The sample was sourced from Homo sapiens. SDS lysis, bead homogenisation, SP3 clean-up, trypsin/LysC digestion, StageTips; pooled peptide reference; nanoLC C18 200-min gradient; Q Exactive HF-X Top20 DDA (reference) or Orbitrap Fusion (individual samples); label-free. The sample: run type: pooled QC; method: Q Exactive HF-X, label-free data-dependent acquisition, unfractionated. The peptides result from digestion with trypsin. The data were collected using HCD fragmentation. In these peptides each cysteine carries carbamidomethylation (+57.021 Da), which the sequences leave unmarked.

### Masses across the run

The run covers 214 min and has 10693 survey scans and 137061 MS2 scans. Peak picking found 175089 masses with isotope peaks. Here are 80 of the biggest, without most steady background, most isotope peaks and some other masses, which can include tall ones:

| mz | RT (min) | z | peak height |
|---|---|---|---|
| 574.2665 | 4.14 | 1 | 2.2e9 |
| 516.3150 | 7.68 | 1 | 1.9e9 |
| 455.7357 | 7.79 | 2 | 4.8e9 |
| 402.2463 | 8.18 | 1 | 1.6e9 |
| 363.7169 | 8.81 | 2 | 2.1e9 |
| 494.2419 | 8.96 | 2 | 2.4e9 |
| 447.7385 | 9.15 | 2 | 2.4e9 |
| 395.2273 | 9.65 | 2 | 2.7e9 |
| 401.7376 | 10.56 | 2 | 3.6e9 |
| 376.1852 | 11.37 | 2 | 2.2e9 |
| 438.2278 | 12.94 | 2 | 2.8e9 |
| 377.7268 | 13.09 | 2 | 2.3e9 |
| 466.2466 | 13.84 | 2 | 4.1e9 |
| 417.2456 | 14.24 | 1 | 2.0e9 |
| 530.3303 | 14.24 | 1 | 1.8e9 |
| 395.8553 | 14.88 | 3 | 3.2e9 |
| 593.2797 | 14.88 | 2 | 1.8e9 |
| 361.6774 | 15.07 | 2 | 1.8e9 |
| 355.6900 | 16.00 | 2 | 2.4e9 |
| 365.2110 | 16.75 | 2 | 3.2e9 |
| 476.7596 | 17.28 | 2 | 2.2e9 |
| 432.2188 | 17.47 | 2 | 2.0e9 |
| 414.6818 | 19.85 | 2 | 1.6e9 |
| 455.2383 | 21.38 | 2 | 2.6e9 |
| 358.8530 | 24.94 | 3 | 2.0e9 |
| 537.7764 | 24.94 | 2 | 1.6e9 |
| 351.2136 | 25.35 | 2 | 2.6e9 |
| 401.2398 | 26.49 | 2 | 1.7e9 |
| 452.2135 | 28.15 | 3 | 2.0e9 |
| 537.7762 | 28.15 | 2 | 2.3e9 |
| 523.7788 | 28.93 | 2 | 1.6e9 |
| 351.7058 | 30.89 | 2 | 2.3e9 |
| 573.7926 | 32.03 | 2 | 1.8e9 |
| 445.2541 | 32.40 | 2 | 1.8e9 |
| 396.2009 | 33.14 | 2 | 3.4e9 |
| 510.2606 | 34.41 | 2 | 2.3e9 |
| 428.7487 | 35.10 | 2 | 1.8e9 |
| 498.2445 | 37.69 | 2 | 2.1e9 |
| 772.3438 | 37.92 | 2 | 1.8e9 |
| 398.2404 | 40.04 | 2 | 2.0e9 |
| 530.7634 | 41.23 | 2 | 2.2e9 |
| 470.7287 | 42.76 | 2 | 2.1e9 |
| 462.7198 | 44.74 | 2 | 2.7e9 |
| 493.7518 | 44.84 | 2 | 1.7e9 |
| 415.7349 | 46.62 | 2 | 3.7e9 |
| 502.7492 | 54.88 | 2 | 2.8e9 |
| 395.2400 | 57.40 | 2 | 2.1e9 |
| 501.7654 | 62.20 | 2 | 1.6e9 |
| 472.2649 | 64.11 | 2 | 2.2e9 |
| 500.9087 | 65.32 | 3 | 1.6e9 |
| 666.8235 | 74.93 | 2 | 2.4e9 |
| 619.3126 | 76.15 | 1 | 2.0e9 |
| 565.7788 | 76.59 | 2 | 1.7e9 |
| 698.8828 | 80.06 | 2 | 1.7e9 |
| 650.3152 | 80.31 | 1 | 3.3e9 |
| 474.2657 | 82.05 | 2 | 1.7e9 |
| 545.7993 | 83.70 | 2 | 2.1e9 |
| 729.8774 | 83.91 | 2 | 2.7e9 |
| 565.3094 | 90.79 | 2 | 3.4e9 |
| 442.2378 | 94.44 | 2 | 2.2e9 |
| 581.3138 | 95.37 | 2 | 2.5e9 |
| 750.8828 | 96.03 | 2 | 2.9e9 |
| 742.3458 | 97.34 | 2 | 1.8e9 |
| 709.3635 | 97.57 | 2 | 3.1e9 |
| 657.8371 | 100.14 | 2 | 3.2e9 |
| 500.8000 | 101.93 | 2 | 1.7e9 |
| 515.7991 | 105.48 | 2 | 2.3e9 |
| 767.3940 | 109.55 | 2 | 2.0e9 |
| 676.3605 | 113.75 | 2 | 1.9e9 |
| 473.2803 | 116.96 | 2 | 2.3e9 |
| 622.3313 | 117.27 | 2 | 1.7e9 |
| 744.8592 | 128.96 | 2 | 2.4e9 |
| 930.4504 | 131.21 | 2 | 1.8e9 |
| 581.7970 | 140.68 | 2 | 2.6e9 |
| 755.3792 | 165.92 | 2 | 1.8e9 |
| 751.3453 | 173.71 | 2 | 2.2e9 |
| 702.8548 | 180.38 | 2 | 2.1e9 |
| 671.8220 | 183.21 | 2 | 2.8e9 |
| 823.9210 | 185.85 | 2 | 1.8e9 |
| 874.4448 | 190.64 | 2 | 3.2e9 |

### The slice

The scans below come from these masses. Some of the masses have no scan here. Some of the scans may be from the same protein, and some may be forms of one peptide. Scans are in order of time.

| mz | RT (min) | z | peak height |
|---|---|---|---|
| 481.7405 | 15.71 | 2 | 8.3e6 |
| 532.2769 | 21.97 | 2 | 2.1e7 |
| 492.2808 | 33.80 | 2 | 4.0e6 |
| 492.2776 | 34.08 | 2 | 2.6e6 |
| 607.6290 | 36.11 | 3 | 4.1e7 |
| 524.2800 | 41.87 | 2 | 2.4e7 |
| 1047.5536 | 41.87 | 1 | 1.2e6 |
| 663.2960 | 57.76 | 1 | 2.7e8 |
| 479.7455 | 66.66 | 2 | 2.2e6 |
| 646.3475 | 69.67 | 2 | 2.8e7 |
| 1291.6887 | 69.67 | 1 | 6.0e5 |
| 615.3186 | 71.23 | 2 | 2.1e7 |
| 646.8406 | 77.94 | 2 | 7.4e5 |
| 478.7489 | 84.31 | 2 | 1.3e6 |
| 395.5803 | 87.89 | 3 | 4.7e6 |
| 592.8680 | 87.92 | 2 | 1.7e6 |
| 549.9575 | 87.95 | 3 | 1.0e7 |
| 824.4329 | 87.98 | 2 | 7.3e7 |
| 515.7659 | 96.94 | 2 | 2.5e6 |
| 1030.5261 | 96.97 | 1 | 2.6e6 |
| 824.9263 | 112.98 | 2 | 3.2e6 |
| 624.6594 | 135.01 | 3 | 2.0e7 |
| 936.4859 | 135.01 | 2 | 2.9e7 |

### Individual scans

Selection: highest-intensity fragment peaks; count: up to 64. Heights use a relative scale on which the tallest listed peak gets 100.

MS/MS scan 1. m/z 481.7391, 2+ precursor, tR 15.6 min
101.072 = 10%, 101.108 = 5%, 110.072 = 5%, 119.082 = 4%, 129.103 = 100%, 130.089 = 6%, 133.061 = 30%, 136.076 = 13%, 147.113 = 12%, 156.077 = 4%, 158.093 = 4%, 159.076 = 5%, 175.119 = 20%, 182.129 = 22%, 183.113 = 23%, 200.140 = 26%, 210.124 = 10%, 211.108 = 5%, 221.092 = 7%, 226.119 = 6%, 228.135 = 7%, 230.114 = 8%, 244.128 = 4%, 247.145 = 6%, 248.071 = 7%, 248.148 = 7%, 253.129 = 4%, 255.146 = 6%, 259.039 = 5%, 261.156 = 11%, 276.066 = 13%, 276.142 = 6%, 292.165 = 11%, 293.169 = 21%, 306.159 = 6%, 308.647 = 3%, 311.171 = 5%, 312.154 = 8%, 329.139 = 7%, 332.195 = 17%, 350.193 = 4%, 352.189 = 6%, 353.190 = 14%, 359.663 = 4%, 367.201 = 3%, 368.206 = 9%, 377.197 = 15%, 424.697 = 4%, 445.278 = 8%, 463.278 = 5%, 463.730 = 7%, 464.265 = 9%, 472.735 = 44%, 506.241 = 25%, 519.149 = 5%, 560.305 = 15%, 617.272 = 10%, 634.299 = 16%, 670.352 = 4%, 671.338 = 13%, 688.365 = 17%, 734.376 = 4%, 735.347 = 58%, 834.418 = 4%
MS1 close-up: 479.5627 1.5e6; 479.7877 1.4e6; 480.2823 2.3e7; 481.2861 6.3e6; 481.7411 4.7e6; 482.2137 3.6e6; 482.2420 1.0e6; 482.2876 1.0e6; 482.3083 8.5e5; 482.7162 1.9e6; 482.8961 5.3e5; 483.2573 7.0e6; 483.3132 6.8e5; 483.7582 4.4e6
Peak assignments: 735.347 [y6]; 472.735 [precursor-H2O 2+]; 200.140 [a2]; 506.241 [y4]; 175.119 [y1]; 634.299 [y5]; 377.197 [y3]; 210.124 [b2-H2O]; 101.072 [a1]; 617.272 [y5-NH3]; 312.154 [b3-NH3]; 228.135 [b2]; 306.159 [y2]; 211.108 [b2-NH3]; 311.171 [b3-H2O]; 359.663 [y6-NH3 2+]; 834.418 [y7]; 158.093 [y1-NH3]; 308.647 [y5-H2O 2+]
Sequence: QVTQEAMR (99%)
Source protein: a variant or close relative of Titin (TTN, Q8WZ42)
Likely also present: DCQDIANK, charge 2, m/z 482.21; its peaks: 147.113 [y1]; 261.156 [y2]; 276.066 [b2]; 332.195 [y3]; 445.278 [y4]; 519.149 [b4]; 560.305 [y5]; 688.365 [y6]

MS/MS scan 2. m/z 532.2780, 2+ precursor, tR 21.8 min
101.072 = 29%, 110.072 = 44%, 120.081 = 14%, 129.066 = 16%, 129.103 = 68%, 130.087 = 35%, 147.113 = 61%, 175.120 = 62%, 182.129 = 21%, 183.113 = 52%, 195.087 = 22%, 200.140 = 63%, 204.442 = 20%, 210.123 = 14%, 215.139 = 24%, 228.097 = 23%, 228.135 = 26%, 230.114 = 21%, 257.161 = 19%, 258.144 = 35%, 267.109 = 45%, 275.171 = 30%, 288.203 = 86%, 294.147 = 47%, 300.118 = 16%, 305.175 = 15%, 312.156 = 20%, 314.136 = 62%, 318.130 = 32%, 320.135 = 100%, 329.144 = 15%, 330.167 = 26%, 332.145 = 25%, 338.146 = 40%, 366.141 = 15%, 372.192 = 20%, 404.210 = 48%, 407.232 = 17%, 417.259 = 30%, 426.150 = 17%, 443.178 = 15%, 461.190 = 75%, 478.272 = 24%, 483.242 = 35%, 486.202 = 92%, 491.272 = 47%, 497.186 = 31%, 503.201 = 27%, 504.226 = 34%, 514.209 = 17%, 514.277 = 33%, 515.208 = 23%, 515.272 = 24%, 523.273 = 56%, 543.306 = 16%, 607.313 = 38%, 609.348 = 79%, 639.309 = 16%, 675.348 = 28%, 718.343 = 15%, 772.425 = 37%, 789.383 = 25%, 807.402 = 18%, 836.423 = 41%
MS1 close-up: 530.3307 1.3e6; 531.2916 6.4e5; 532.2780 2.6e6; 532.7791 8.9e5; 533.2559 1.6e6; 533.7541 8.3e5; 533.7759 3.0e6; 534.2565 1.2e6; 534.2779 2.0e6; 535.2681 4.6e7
Peak assignments: 129.103 [y1-H2O]; 200.140 [a2]; 147.113 [y1]; 523.273 [precursor-H2O 2+]; 294.147 [y2]; 836.423 [y7]; 607.313 [y5]; 772.425 [y7-CH4SO]; 130.087 [y1-NH3]; 101.072 [a1]; 228.135 [b2]; 478.272 [y4]; 312.156 [b3-NH3]; 407.232 [y3]; 639.309 [b6-H2O]; 718.343 [y6-NH3]; 329.144 [internal-QEA]; 210.123 [b2-H2O]
Sequence: QVTQEAIM[+15.9949]K (99%)
Source protein: a variant or close relative of Titin (TTN, Q8WZ42)

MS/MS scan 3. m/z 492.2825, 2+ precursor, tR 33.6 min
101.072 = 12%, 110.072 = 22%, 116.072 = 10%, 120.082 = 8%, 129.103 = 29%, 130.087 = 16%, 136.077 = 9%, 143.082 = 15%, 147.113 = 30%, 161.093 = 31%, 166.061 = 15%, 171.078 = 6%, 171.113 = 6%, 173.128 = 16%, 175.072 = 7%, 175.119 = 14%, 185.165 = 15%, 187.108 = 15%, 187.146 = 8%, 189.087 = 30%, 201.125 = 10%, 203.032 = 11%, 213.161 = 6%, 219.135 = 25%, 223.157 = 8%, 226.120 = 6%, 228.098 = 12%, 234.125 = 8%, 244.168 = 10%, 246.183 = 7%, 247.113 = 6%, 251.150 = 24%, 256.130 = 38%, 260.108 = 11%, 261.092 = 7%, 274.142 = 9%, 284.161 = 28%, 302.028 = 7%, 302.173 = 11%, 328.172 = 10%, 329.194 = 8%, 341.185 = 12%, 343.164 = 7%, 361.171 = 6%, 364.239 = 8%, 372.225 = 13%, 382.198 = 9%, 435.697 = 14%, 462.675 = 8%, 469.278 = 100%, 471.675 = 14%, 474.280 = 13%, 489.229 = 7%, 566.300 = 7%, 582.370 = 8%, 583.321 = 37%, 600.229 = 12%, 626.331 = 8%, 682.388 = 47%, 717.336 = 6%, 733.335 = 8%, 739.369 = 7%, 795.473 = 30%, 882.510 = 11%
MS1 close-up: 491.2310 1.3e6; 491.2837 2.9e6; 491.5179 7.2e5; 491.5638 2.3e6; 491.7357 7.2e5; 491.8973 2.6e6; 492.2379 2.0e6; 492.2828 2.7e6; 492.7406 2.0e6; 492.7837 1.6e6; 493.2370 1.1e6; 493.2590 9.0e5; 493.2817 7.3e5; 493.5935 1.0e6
Peak assignments: 469.278 [y4]; 682.388 [y6]; 583.321 [y5]; 161.093 [a2]; 189.087 [b2]; 147.113 [y1]; 795.473 [y7]; 129.103 [y1-H2O]; 284.161 [b3-H2O]; 173.128 [internal-SI-CO]; 130.087 [y1-NH3]; 185.165 [internal-IV-CO]; 372.225 [y3]; 101.072 [imm(Q)]; 302.173 [b3]; 882.510 [y8]; 201.125 [internal-SI]; 566.300 [y5-NH3]; 226.120 [internal-PQ]; 171.078 [b2-H2O]; 213.161 [internal-IV]
Sequence: TSIVNPPQK (99%)
Source protein: a variant or close relative of Titin (TTN, Q8WZ42)

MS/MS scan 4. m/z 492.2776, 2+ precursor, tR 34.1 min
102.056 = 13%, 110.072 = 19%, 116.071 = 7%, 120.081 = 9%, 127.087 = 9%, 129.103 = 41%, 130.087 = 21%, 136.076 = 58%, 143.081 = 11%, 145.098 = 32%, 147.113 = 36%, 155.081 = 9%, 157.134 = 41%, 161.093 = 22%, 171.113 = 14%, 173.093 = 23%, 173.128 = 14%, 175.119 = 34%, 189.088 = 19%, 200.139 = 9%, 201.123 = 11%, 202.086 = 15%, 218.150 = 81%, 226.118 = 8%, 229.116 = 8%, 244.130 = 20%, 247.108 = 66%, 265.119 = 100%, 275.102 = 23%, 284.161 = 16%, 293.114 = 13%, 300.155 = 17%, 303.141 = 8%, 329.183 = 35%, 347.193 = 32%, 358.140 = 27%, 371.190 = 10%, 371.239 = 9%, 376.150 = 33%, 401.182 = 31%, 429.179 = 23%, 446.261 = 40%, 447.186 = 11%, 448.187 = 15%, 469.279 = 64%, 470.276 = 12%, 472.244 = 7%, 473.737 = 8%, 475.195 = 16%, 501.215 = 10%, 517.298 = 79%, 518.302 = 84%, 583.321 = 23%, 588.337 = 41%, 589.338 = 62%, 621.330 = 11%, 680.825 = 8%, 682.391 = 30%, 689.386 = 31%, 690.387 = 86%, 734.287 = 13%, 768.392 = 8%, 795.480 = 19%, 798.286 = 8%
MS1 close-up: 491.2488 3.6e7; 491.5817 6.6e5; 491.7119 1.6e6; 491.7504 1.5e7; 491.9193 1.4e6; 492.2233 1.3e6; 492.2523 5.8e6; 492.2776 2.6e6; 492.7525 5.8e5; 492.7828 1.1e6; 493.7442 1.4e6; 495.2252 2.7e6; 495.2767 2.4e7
Same precursor as scan 3. The peaks in common include scan 3's b2, y1, y4, y5, y6 and y7.
Peak assignments: 469.279 [y4]; 129.103 [y1-H2O]; 147.113 [y1]; 682.391 [y6]; 583.321 [y5]; 161.093 [a2]; 130.087 [y1-NH3]; 795.480 [y7]; 189.088 [b2]; 284.161 [b3-H2O]
Sequence: TSIVNPPQK (90%)
Source protein: a variant or close relative of Titin (TTN, Q8WZ42)
Likely also present: EYTAAVEAK, charge 2, m/z 491.25; its peaks: 218.150 [y2]; 293.114 [b2]; 347.193 [y3]; 446.261 [y4]; 517.298 [y5]; 588.337 [y6]; 689.386 [y7]

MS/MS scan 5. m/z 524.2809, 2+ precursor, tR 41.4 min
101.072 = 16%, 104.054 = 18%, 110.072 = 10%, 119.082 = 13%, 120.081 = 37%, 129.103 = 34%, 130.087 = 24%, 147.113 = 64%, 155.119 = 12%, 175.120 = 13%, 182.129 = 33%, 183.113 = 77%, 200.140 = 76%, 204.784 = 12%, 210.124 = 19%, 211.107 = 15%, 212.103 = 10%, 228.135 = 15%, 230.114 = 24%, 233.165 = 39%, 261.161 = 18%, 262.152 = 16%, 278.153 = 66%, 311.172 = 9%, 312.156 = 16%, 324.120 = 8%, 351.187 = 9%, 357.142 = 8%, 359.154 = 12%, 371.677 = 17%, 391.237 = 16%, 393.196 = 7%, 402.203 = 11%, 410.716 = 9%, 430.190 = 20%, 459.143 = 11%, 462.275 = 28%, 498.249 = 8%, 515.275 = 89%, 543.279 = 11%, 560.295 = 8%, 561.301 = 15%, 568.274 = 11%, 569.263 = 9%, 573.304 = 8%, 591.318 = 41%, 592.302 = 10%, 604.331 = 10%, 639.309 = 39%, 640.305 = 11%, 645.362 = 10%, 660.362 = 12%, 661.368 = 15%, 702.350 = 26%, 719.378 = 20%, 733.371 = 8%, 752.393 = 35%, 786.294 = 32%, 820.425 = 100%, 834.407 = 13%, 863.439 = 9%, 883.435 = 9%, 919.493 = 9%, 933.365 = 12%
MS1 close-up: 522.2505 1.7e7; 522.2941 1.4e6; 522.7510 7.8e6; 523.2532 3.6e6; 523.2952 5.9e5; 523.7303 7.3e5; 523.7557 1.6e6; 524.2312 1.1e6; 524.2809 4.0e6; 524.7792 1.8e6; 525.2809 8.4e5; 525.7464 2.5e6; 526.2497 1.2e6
Compared with scan 2, this peptide measures about 15.99 Da lighter. Shared peaks include that scan's b2 and y1. Moved by the same mass: that scan's y2 to 278.153, y3 to 391.237, y4 to 462.275, y5 to 591.318, y7 to 820.425.
Peak assignments: 820.425 [y7]; 515.275 [precursor-H2O 2+]; 200.140 [a2]; 278.153 [y2]; 147.113 [y1]; 591.318 [y5]; 639.309 [b6-H2O]; 752.393 [b7-H2O]; 129.103 [y1-H2O]; 462.275 [y4]; 702.350 [y6-NH3]; 230.114 [internal-TQ]; 130.087 [y1-NH3]; 719.378 [y6]; 210.124 [b2-H2O]; 104.054 [imm(M)]; 101.072 [a1]; 312.156 [b3-NH3]; 391.237 [y3]; 211.107 [b2-NH3]; 228.135 [b2]; 359.154 [internal-TQE]; 402.203 [y7-NH3 2+]; 568.274 [b5-H2O]; 212.103 [internal-TQ-H2O]; 410.716 [y7 2+]; 351.187 [y6-H2O 2+]; 311.172 [b3-H2O]; 919.493 [y8]; 883.435 [b8-H2O]; 569.263 [b5-NH3]; 573.304 [y5-H2O]
Sequence: QVTQEAIMK (99%)
Source protein: a variant or close relative of Titin (TTN, Q8WZ42)

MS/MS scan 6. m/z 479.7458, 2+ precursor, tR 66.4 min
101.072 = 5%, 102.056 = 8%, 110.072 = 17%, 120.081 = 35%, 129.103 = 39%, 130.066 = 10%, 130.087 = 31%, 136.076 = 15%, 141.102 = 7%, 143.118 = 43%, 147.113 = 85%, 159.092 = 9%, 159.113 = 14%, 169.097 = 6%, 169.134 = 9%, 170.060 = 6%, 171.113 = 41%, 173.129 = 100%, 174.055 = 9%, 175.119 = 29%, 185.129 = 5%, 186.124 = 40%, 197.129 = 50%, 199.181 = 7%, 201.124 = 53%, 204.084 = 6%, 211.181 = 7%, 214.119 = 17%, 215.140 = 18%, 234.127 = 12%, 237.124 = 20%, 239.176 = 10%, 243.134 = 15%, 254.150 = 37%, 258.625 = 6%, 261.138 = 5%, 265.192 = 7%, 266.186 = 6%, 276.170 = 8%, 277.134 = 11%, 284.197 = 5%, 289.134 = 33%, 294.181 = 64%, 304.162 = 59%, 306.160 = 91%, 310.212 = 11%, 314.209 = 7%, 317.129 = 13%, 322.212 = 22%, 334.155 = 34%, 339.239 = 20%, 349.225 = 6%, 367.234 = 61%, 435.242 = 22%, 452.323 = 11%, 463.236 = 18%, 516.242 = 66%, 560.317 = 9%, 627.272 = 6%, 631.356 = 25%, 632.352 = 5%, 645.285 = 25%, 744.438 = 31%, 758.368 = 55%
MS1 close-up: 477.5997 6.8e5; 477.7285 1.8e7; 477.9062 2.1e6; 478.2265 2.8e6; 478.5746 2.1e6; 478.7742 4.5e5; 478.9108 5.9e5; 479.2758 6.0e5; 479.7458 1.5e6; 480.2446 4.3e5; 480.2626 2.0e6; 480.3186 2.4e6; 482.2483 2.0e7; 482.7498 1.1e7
Peak assignments: 173.129 [a2]; 516.242 [y4]; 304.162 [y2]; 758.368 [y6]; 201.124 [b2]; 175.119 [y1]; 645.285 [y5]; 102.056 [imm(E)]; 314.209 [b3]; 627.272 [y5-H2O]; 258.625 [y4 2+]
Sequence: SLLEPDER (95%)
Source protein: a variant or close relative of Titin (TTN, Q8WZ42)

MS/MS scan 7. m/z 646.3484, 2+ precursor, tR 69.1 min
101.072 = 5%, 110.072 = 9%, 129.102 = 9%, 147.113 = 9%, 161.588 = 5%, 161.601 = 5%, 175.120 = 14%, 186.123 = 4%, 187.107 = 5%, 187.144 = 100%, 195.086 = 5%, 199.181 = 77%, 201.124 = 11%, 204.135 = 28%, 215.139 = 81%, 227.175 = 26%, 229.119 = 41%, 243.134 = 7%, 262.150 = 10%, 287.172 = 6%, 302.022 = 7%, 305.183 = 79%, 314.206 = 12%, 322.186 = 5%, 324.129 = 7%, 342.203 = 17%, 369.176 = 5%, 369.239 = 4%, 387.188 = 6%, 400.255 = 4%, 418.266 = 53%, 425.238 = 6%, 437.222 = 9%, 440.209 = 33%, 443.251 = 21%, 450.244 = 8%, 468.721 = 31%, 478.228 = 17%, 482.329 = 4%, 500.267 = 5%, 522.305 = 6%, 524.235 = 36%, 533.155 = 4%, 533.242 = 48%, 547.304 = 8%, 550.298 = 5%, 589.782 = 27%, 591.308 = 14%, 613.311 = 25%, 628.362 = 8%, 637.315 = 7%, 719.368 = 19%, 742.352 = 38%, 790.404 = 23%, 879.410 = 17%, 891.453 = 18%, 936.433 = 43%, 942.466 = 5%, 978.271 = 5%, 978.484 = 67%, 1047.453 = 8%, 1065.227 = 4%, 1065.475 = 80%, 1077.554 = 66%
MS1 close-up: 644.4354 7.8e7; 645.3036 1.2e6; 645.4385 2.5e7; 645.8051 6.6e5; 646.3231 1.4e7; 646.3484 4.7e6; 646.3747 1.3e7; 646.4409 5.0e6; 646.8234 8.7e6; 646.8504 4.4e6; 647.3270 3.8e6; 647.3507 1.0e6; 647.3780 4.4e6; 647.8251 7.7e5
Peak assignments: 187.144 [a2]; 215.139 [b2]; 978.484 [y9]; 1077.554 [y10]; 790.404 [y7]; 719.368 [y6]; 891.453 [y8]; 478.228 [y4]; 591.308 [y5]; 175.120 [y1]; 314.206 [b3]; 262.150 [y2]; 437.222 [y8-H2O 2+]; 101.072 [imm(Q)]
Sequence: TIVSTAQISESR (99%)
Source protein: Titin (TTN, Q8WZ42)

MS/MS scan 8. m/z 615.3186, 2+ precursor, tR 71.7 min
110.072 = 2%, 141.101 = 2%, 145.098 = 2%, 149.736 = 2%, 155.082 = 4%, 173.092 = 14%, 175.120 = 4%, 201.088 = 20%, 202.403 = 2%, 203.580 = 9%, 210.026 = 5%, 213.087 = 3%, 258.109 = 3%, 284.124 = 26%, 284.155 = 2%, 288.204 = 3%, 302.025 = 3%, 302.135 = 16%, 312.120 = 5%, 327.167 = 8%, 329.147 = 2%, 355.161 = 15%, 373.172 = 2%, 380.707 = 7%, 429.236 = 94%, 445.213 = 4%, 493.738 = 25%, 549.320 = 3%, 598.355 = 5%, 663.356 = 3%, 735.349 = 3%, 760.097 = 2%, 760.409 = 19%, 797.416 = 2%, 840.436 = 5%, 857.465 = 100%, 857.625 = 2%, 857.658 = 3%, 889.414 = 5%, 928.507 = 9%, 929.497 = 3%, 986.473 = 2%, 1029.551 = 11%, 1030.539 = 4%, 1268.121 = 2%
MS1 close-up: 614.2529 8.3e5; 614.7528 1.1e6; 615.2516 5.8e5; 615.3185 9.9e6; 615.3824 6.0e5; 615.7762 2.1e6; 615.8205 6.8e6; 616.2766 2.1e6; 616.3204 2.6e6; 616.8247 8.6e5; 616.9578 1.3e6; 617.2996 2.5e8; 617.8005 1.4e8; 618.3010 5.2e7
Peak assignments: 857.465 [y7]; 429.236 [y7 2+]; 284.124 [b3-H2O]; 201.088 [b2]; 760.409 [y6]; 302.135 [b3]; 355.161 [b4-H2O]; 173.092 [a2]; 1029.551 [y9]; 928.507 [y8]; 380.707 [y6 2+]; 840.436 [y7-NH3]; 175.120 [y1]; 663.356 [y5]; 549.320 [y4]; 373.172 [b4]
Sequence: AETAPPNFVQR (99%)
Source protein: Titin (TTN, Q8WZ42)

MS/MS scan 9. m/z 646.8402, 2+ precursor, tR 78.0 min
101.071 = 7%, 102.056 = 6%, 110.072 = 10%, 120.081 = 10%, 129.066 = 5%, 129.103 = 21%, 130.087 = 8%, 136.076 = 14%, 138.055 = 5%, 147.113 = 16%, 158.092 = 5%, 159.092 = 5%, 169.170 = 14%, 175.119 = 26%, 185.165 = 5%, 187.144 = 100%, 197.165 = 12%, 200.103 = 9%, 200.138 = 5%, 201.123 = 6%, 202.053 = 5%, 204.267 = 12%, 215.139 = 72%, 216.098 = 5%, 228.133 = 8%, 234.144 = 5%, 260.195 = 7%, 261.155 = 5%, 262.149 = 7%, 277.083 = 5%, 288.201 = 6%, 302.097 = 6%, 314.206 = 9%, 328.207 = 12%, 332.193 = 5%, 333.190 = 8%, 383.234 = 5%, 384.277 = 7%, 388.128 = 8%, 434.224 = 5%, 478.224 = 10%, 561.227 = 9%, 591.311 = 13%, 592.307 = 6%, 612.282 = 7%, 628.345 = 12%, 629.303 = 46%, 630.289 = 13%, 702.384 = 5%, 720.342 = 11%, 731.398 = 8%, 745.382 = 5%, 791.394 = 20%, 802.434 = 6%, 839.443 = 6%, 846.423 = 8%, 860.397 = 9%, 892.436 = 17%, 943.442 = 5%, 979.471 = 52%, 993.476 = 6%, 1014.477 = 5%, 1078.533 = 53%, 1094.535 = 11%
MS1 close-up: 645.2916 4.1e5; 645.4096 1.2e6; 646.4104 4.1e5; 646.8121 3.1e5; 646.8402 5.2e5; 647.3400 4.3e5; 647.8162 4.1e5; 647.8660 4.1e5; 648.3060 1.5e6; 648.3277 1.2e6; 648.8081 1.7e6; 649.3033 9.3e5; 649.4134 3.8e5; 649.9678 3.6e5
Compared with scan 7, the neutral mass is about 0.98 Da heavier. Recurring here: that scan's b2, b3, y1, y2, y4 and y5. Moved by the same mass: scan 7's y6 to 720.342, y7 to 791.394, y8 to 892.436, y9 to 979.471, y10 to 1078.533.
Peak assignments: 187.144 [a2]; 215.139 [b2]; 1078.533 [y10]; 979.471 [y9]; 175.119 [y1]; 791.394 [y7]; 892.436 [y8]; 591.311 [y5]; 720.342 [y6]; 478.224 [y4]; 314.206 [b3]; 262.149 [y2]; 102.056 [imm(E)]; 201.123 [internal-IS]; 383.234 [b4-H2O]; 158.092 [y1-NH3]
Sequence: TIVSTAQ[+0.9840]ISESR (99%)
Source protein: Titin (TTN, Q8WZ42)

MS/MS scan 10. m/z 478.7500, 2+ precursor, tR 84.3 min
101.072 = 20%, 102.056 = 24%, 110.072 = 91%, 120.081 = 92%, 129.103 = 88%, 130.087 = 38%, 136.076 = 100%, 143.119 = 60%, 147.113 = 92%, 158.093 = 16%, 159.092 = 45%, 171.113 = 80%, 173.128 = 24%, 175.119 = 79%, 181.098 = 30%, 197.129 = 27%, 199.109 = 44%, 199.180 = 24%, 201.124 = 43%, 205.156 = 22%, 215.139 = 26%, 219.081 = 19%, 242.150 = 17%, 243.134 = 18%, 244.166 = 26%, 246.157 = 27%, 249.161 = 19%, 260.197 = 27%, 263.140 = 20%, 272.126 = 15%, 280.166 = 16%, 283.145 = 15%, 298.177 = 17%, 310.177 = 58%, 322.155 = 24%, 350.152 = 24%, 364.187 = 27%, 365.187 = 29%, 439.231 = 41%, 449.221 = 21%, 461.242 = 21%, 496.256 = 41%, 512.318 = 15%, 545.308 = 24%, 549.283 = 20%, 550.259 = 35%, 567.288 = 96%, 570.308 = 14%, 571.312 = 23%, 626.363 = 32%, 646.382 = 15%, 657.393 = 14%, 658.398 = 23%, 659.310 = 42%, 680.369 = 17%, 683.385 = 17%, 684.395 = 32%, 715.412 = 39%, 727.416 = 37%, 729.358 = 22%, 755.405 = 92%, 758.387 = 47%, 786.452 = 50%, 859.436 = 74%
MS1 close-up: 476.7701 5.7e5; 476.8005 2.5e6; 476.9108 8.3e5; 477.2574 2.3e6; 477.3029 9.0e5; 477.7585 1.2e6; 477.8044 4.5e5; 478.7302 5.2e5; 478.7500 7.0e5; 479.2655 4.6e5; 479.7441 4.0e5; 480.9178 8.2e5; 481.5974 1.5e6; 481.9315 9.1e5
Peak assignments: 136.076 [imm(Y)]; 147.113 [y1]; 129.103 [y1-H2O]; 171.113 [a2]; 859.436 [y6]; 310.177 [y2]; 758.387 [y5]; 159.092 [imm(W)]; 199.109 [b2]; 496.256 [y3]; 130.087 [y1-NH3]; 181.098 [b2-H2O]; 364.187 [internal-TVY]; 461.242 [b4]; 449.221 [internal-VYW]; 298.177 [b3]; 280.166 [b3-H2O]
Sequence: PTVYWYK (99%)
Source protein: a variant or close relative of Titin (TTN, Q8WZ42)

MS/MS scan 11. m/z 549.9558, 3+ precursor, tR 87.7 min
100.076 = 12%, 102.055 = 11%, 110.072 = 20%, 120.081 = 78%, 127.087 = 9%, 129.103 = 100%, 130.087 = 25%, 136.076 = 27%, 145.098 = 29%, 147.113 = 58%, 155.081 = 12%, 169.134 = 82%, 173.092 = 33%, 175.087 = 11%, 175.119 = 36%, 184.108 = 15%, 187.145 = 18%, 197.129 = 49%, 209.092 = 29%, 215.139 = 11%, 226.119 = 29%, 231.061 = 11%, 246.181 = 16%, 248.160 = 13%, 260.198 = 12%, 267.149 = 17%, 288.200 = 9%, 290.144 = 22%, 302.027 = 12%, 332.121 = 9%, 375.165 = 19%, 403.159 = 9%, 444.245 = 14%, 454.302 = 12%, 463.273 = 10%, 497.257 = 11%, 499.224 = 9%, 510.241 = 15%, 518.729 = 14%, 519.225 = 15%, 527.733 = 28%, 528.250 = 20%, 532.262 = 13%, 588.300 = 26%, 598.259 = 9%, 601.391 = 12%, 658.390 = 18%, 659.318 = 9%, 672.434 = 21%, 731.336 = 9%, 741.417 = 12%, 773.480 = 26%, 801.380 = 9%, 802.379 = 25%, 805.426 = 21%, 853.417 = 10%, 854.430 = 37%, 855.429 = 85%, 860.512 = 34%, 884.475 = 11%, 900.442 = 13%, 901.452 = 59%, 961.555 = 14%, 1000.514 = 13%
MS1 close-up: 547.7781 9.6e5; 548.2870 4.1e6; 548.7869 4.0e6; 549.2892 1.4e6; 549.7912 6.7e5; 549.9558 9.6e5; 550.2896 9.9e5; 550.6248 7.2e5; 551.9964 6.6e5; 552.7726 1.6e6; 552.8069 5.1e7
Peak assignments: 129.103 [y1-H2O]; 147.113 [y1]; 860.512 [y8]; 173.092 [b2]; 145.098 [a2]; 773.480 [y7]; 130.087 [y1-NH3]; 672.434 [y6]; 246.181 [y2]; 961.555 [y9]; 601.391 [y5]; 155.081 [b2-H2O]; 102.055 [imm(E)]; 598.259 [b7-H2O]
Sequence: ATNGSGQATSTAELLVK (99%)
Source protein: Titin (TTN, Q8WZ42)

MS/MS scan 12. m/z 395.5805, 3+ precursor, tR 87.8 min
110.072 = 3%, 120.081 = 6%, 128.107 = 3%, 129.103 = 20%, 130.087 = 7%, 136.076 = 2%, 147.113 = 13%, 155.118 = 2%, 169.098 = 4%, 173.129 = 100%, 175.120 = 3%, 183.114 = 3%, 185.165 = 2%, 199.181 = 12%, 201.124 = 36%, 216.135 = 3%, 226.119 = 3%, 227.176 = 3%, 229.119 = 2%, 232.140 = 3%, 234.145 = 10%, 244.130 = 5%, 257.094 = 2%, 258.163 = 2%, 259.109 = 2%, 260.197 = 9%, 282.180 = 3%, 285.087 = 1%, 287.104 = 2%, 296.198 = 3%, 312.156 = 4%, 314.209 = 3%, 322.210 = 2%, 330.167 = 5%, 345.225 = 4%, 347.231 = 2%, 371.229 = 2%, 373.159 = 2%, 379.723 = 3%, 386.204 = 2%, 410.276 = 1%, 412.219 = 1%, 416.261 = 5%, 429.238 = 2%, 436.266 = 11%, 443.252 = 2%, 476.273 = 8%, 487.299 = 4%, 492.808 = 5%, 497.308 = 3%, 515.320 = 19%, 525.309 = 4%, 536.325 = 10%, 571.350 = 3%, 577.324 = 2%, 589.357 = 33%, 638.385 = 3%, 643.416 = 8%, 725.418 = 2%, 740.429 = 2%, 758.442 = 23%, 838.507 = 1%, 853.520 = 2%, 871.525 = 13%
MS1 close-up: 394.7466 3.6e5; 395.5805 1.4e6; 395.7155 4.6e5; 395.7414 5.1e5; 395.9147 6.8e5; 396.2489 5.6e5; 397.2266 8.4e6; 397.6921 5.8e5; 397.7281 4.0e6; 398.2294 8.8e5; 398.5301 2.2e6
Peak assignments: 173.129 [a2]; 201.124 [b2]; 758.442 [y7]; 129.103 [y1-H2O]; 515.320 [y5]; 147.113 [y1]; 871.525 [y8]; 199.181 [internal-LI-CO]; 436.266 [y8 2+]; 536.325 [y10 2+]; 234.145 [y2]; 643.416 [y6]; 130.087 [y1-NH3]; 492.808 [y9 2+]; 244.130 [internal-DK]; 169.098 [internal-PA]; 497.308 [y5-H2O]; 379.723 [y7 2+]; 282.180 [internal-PAI]; 183.114 [b2-H2O]; 227.176 [internal-LI]; 216.135 [y2-H2O]; 314.209 [b3]; 296.198 [b3-H2O]; 347.231 [y3]; 322.210 [y6 2+]; 258.163 [y5 2+]; 429.238 [internal-SLID]; 853.520 [y8-H2O]; 229.119 [internal-ID]; 740.429 [y7-H2O]; 410.276 [internal-KPAI]; 838.507 [b8]; 412.219 [internal-DKPA]
Sequence: ISLIDKPAISK (99%)
Source protein: a variant or close relative of Titin (TTN, Q8WZ42)

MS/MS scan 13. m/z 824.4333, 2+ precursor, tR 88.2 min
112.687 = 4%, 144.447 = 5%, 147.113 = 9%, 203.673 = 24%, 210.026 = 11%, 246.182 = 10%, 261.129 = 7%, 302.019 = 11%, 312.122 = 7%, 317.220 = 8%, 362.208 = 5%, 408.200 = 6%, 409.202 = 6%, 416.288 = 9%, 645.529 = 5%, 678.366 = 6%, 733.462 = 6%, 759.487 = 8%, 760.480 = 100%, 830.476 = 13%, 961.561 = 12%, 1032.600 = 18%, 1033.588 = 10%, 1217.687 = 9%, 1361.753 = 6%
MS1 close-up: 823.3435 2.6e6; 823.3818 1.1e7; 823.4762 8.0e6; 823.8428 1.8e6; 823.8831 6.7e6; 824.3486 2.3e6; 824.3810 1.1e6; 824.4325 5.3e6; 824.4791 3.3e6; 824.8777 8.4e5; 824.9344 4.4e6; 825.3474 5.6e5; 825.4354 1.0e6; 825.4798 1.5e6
Same neutral mass as scan 11, in a different charge state and at about the same time. The peaks in common include that scan's y1, y2 and y9.
Peak assignments: 1032.600 [y10]; 961.561 [y9]; 246.182 [y2]; 147.113 [y1]; 1217.687 [y12]; 1361.753 [y14]
Sequence: ATNGSGQATSTAELLVK (90%)
Source protein: Titin (TTN, Q8WZ42)

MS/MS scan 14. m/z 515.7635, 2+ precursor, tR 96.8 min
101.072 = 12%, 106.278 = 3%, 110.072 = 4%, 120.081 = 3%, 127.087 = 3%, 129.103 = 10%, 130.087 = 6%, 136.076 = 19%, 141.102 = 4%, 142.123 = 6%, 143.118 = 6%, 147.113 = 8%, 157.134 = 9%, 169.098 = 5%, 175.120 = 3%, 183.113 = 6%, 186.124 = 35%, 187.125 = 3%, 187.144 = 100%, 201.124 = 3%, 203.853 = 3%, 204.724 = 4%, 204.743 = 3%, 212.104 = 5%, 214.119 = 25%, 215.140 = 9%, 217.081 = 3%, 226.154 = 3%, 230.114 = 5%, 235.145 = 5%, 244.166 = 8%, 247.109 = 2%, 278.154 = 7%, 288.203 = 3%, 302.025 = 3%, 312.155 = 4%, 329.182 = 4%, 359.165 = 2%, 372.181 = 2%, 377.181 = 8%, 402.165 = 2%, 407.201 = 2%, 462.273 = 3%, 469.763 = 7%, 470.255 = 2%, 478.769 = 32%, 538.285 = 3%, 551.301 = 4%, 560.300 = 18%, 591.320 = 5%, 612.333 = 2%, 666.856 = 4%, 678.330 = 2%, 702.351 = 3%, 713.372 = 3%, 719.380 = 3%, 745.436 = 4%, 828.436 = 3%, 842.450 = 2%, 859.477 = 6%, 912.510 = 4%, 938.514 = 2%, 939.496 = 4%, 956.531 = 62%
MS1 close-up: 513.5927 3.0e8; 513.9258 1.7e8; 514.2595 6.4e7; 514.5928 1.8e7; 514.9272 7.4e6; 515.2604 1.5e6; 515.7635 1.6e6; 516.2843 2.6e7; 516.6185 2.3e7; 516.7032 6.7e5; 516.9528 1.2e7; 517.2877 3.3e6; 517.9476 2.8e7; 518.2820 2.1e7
Compared with scan 5, the neutral mass is about 17.03 Da lighter. The peaks in common include scan 5's y1, y2, y4, y5 and y6.
Peak assignments: 101.072 [imm(Q)]; 129.103 [y1-H2O]; 147.113 [y1]; 278.154 [y2]; 183.113 [a2]; 130.087 [y1-NH3]; 591.320 [y5]; 312.155 [b3]; 702.351 [y6-NH3]; 462.273 [y4]; 719.380 [y6]
Sequence: [-17.0265]-QVTQEAIMK (90%)
Source protein: a variant or close relative of Titin (TTN, Q8WZ42)
Likely also present: TINVYPNFRPTPK, charge 3, m/z 516.29; its peaks: 215.140 [b2]; 244.166 [y2]; 329.182 [b3]; 745.436 [y6]; 859.477 [y7]; 956.531 [y8]

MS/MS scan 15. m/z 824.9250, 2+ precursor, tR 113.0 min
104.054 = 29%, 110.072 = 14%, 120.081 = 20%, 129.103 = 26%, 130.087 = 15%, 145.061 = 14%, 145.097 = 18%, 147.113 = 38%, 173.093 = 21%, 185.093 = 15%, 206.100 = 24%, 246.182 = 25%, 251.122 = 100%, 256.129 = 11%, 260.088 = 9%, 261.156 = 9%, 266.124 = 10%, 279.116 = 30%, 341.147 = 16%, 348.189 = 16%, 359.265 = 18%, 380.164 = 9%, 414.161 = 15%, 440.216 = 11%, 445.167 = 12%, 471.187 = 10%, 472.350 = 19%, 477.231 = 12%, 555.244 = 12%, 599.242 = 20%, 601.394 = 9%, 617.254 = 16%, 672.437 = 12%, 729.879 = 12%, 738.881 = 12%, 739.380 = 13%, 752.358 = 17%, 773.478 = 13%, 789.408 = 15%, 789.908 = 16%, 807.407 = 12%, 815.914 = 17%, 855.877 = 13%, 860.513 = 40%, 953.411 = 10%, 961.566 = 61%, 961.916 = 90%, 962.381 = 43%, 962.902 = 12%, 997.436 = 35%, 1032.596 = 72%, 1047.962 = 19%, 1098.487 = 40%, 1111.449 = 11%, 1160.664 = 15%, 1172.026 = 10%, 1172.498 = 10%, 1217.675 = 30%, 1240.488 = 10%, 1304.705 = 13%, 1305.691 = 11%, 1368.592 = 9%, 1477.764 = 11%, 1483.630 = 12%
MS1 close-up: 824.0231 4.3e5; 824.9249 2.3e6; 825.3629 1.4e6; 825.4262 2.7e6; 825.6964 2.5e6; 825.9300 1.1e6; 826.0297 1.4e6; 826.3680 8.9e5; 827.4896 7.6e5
Against scan 13, this peptide measures about 0.98 Da heavier. Shared peaks include that scan's y1, y2, y9, y10 and y12.
Peak assignments: 1032.596 [y10]; 961.566 [y9]; 860.513 [y8]; 147.113 [y1]; 1217.675 [y12]; 129.103 [y1-H2O]; 246.182 [y2]; 173.093 [b2]; 599.242 [b7-H2O]; 472.350 [y4]; 359.265 [y3]; 145.097 [a2]; 815.914 [precursor-H2O 2+]; 789.908 [y16 2+ iso1]; 617.254 [b7]; 130.087 [y1-NH3]; 414.161 [b5-H2O]; 789.408 [y16 2+]; 1160.664 [y11]; 1304.705 [y13]; 739.380 [y15 2+ iso1]; 773.478 [y7]; 729.879 [y15-H2O 2+]; 738.881 [y15 2+]; 672.437 [y6]; 471.187 [b6-H2O]; 260.088 [internal-N[+0.9840]GS]; 601.394 [y5]
Sequence: ATN[+0.9840]GSGQATSTAELLVK (95%)
Source protein: Titin (TTN, Q8WZ42)

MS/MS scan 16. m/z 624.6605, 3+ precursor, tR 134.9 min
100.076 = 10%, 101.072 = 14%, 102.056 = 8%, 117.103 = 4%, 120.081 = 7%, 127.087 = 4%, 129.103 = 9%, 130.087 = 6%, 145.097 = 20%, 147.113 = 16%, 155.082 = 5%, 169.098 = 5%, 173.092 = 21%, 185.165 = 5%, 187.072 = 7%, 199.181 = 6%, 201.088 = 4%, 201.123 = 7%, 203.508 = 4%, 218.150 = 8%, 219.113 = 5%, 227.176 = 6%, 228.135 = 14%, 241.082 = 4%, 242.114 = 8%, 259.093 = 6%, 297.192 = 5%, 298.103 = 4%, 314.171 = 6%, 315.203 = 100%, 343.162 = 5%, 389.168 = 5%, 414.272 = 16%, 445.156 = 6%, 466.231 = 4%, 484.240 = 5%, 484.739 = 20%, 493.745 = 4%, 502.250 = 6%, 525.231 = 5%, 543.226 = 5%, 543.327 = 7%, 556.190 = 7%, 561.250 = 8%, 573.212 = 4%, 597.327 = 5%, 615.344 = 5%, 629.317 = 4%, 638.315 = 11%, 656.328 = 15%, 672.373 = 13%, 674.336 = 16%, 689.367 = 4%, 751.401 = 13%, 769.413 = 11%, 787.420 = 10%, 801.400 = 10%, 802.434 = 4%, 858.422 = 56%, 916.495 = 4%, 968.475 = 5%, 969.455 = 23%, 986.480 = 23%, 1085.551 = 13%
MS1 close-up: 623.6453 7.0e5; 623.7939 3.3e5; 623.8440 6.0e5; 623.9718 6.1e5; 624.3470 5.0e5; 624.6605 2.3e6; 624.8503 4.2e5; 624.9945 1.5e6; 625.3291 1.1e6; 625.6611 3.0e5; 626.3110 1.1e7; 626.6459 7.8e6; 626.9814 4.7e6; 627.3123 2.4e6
Peak assignments: 315.203 [y3]; 858.422 [y8]; 969.455 [y9-NH3]; 986.480 [y9]; 173.092 [b2]; 484.739 [y9-H2O 2+]; 145.097 [a2]; 674.336 [b7]; 414.272 [y4]; 147.113 [y1]; 656.328 [b7-H2O]; 101.072 [imm(Q)]; 228.135 [internal-VQ]; 1085.551 [y10]; 769.413 [b8-H2O]; 787.420 [b8]; 801.400 [y7]; 129.103 [y1-H2O]; 102.056 [imm(E)]; 242.114 [b3-H2O]; 561.250 [b6]; 218.150 [y2]; 201.123 [y2-NH3]; 187.072 [internal-GE]; 314.171 [internal-AEL]; 199.181 [internal-LL-CO]; 259.093 [internal-EE]; 130.087 [y1-NH3]; 445.156 [internal-GEEE]; 227.176 [internal-LL]; 968.475 [y9-H2O]; 155.082 [b2-H2O]; 389.168 [internal-STAE]; 343.162 [b4-H2O]; 169.098 [internal-PA]; 297.192 [y3-H2O]; 241.082 [internal-EE-H2O]; 201.088 [internal-AE]; 493.745 [y9 2+]
Sequence: ATSTAELLVQGEEEVPAK (99%)
Source protein: Titin (TTN, Q8WZ42)

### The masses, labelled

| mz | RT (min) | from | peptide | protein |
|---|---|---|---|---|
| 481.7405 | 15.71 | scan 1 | QVTQEAMR | a variant or close relative of TTN |
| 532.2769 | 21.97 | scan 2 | QVTQEAIM[+15.9949]K | a variant or close relative of TTN |
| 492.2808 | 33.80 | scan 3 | TSIVNPPQK | a variant or close relative of TTN |
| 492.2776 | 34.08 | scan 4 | TSIVNPPQK | a variant or close relative of TTN |
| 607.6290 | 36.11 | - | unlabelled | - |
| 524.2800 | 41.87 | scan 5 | QVTQEAIMK | a variant or close relative of TTN |
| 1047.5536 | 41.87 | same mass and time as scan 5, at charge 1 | QVTQEAIMK | a variant or close relative of TTN |
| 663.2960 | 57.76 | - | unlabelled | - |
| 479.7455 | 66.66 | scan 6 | SLLEPDER | a variant or close relative of TTN |
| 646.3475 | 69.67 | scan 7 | TIVSTAQISESR | TTN |
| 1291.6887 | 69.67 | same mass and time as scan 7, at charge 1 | TIVSTAQISESR | TTN |
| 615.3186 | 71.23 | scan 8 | AETAPPNFVQR | TTN |
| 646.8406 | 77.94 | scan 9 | TIVSTAQ[+0.9840]ISESR | TTN |
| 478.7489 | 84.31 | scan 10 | PTVYWYK | a variant or close relative of TTN |
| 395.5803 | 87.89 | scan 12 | ISLIDKPAISK | a variant or close relative of TTN |
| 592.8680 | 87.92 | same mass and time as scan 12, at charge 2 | ISLIDKPAISK | a variant or close relative of TTN |
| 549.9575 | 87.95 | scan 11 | ATNGSGQATSTAELLVK | TTN |
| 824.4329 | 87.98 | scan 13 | ATNGSGQATSTAELLVK | TTN |
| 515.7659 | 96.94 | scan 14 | [-17.0265]-QVTQEAIMK | a variant or close relative of TTN |
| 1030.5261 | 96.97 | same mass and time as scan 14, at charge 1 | [-17.0265]-QVTQEAIMK | a variant or close relative of TTN |
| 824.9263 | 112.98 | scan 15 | ATN[+0.9840]GSGQATSTAELLVK | TTN |
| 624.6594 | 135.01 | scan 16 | ATSTAELLVQGEEEVPAK | TTN |
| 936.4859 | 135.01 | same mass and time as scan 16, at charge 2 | ATSTAELLVQGEEEVPAK | TTN |

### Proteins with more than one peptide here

- Scans 1, 2, 3, 4, 5, 6, 7, 8, 9, 10, 11, 12, 13, 14, 15 and 16: 10 peptides of Titin (TTN, Q8WZ42) or of its close relatives.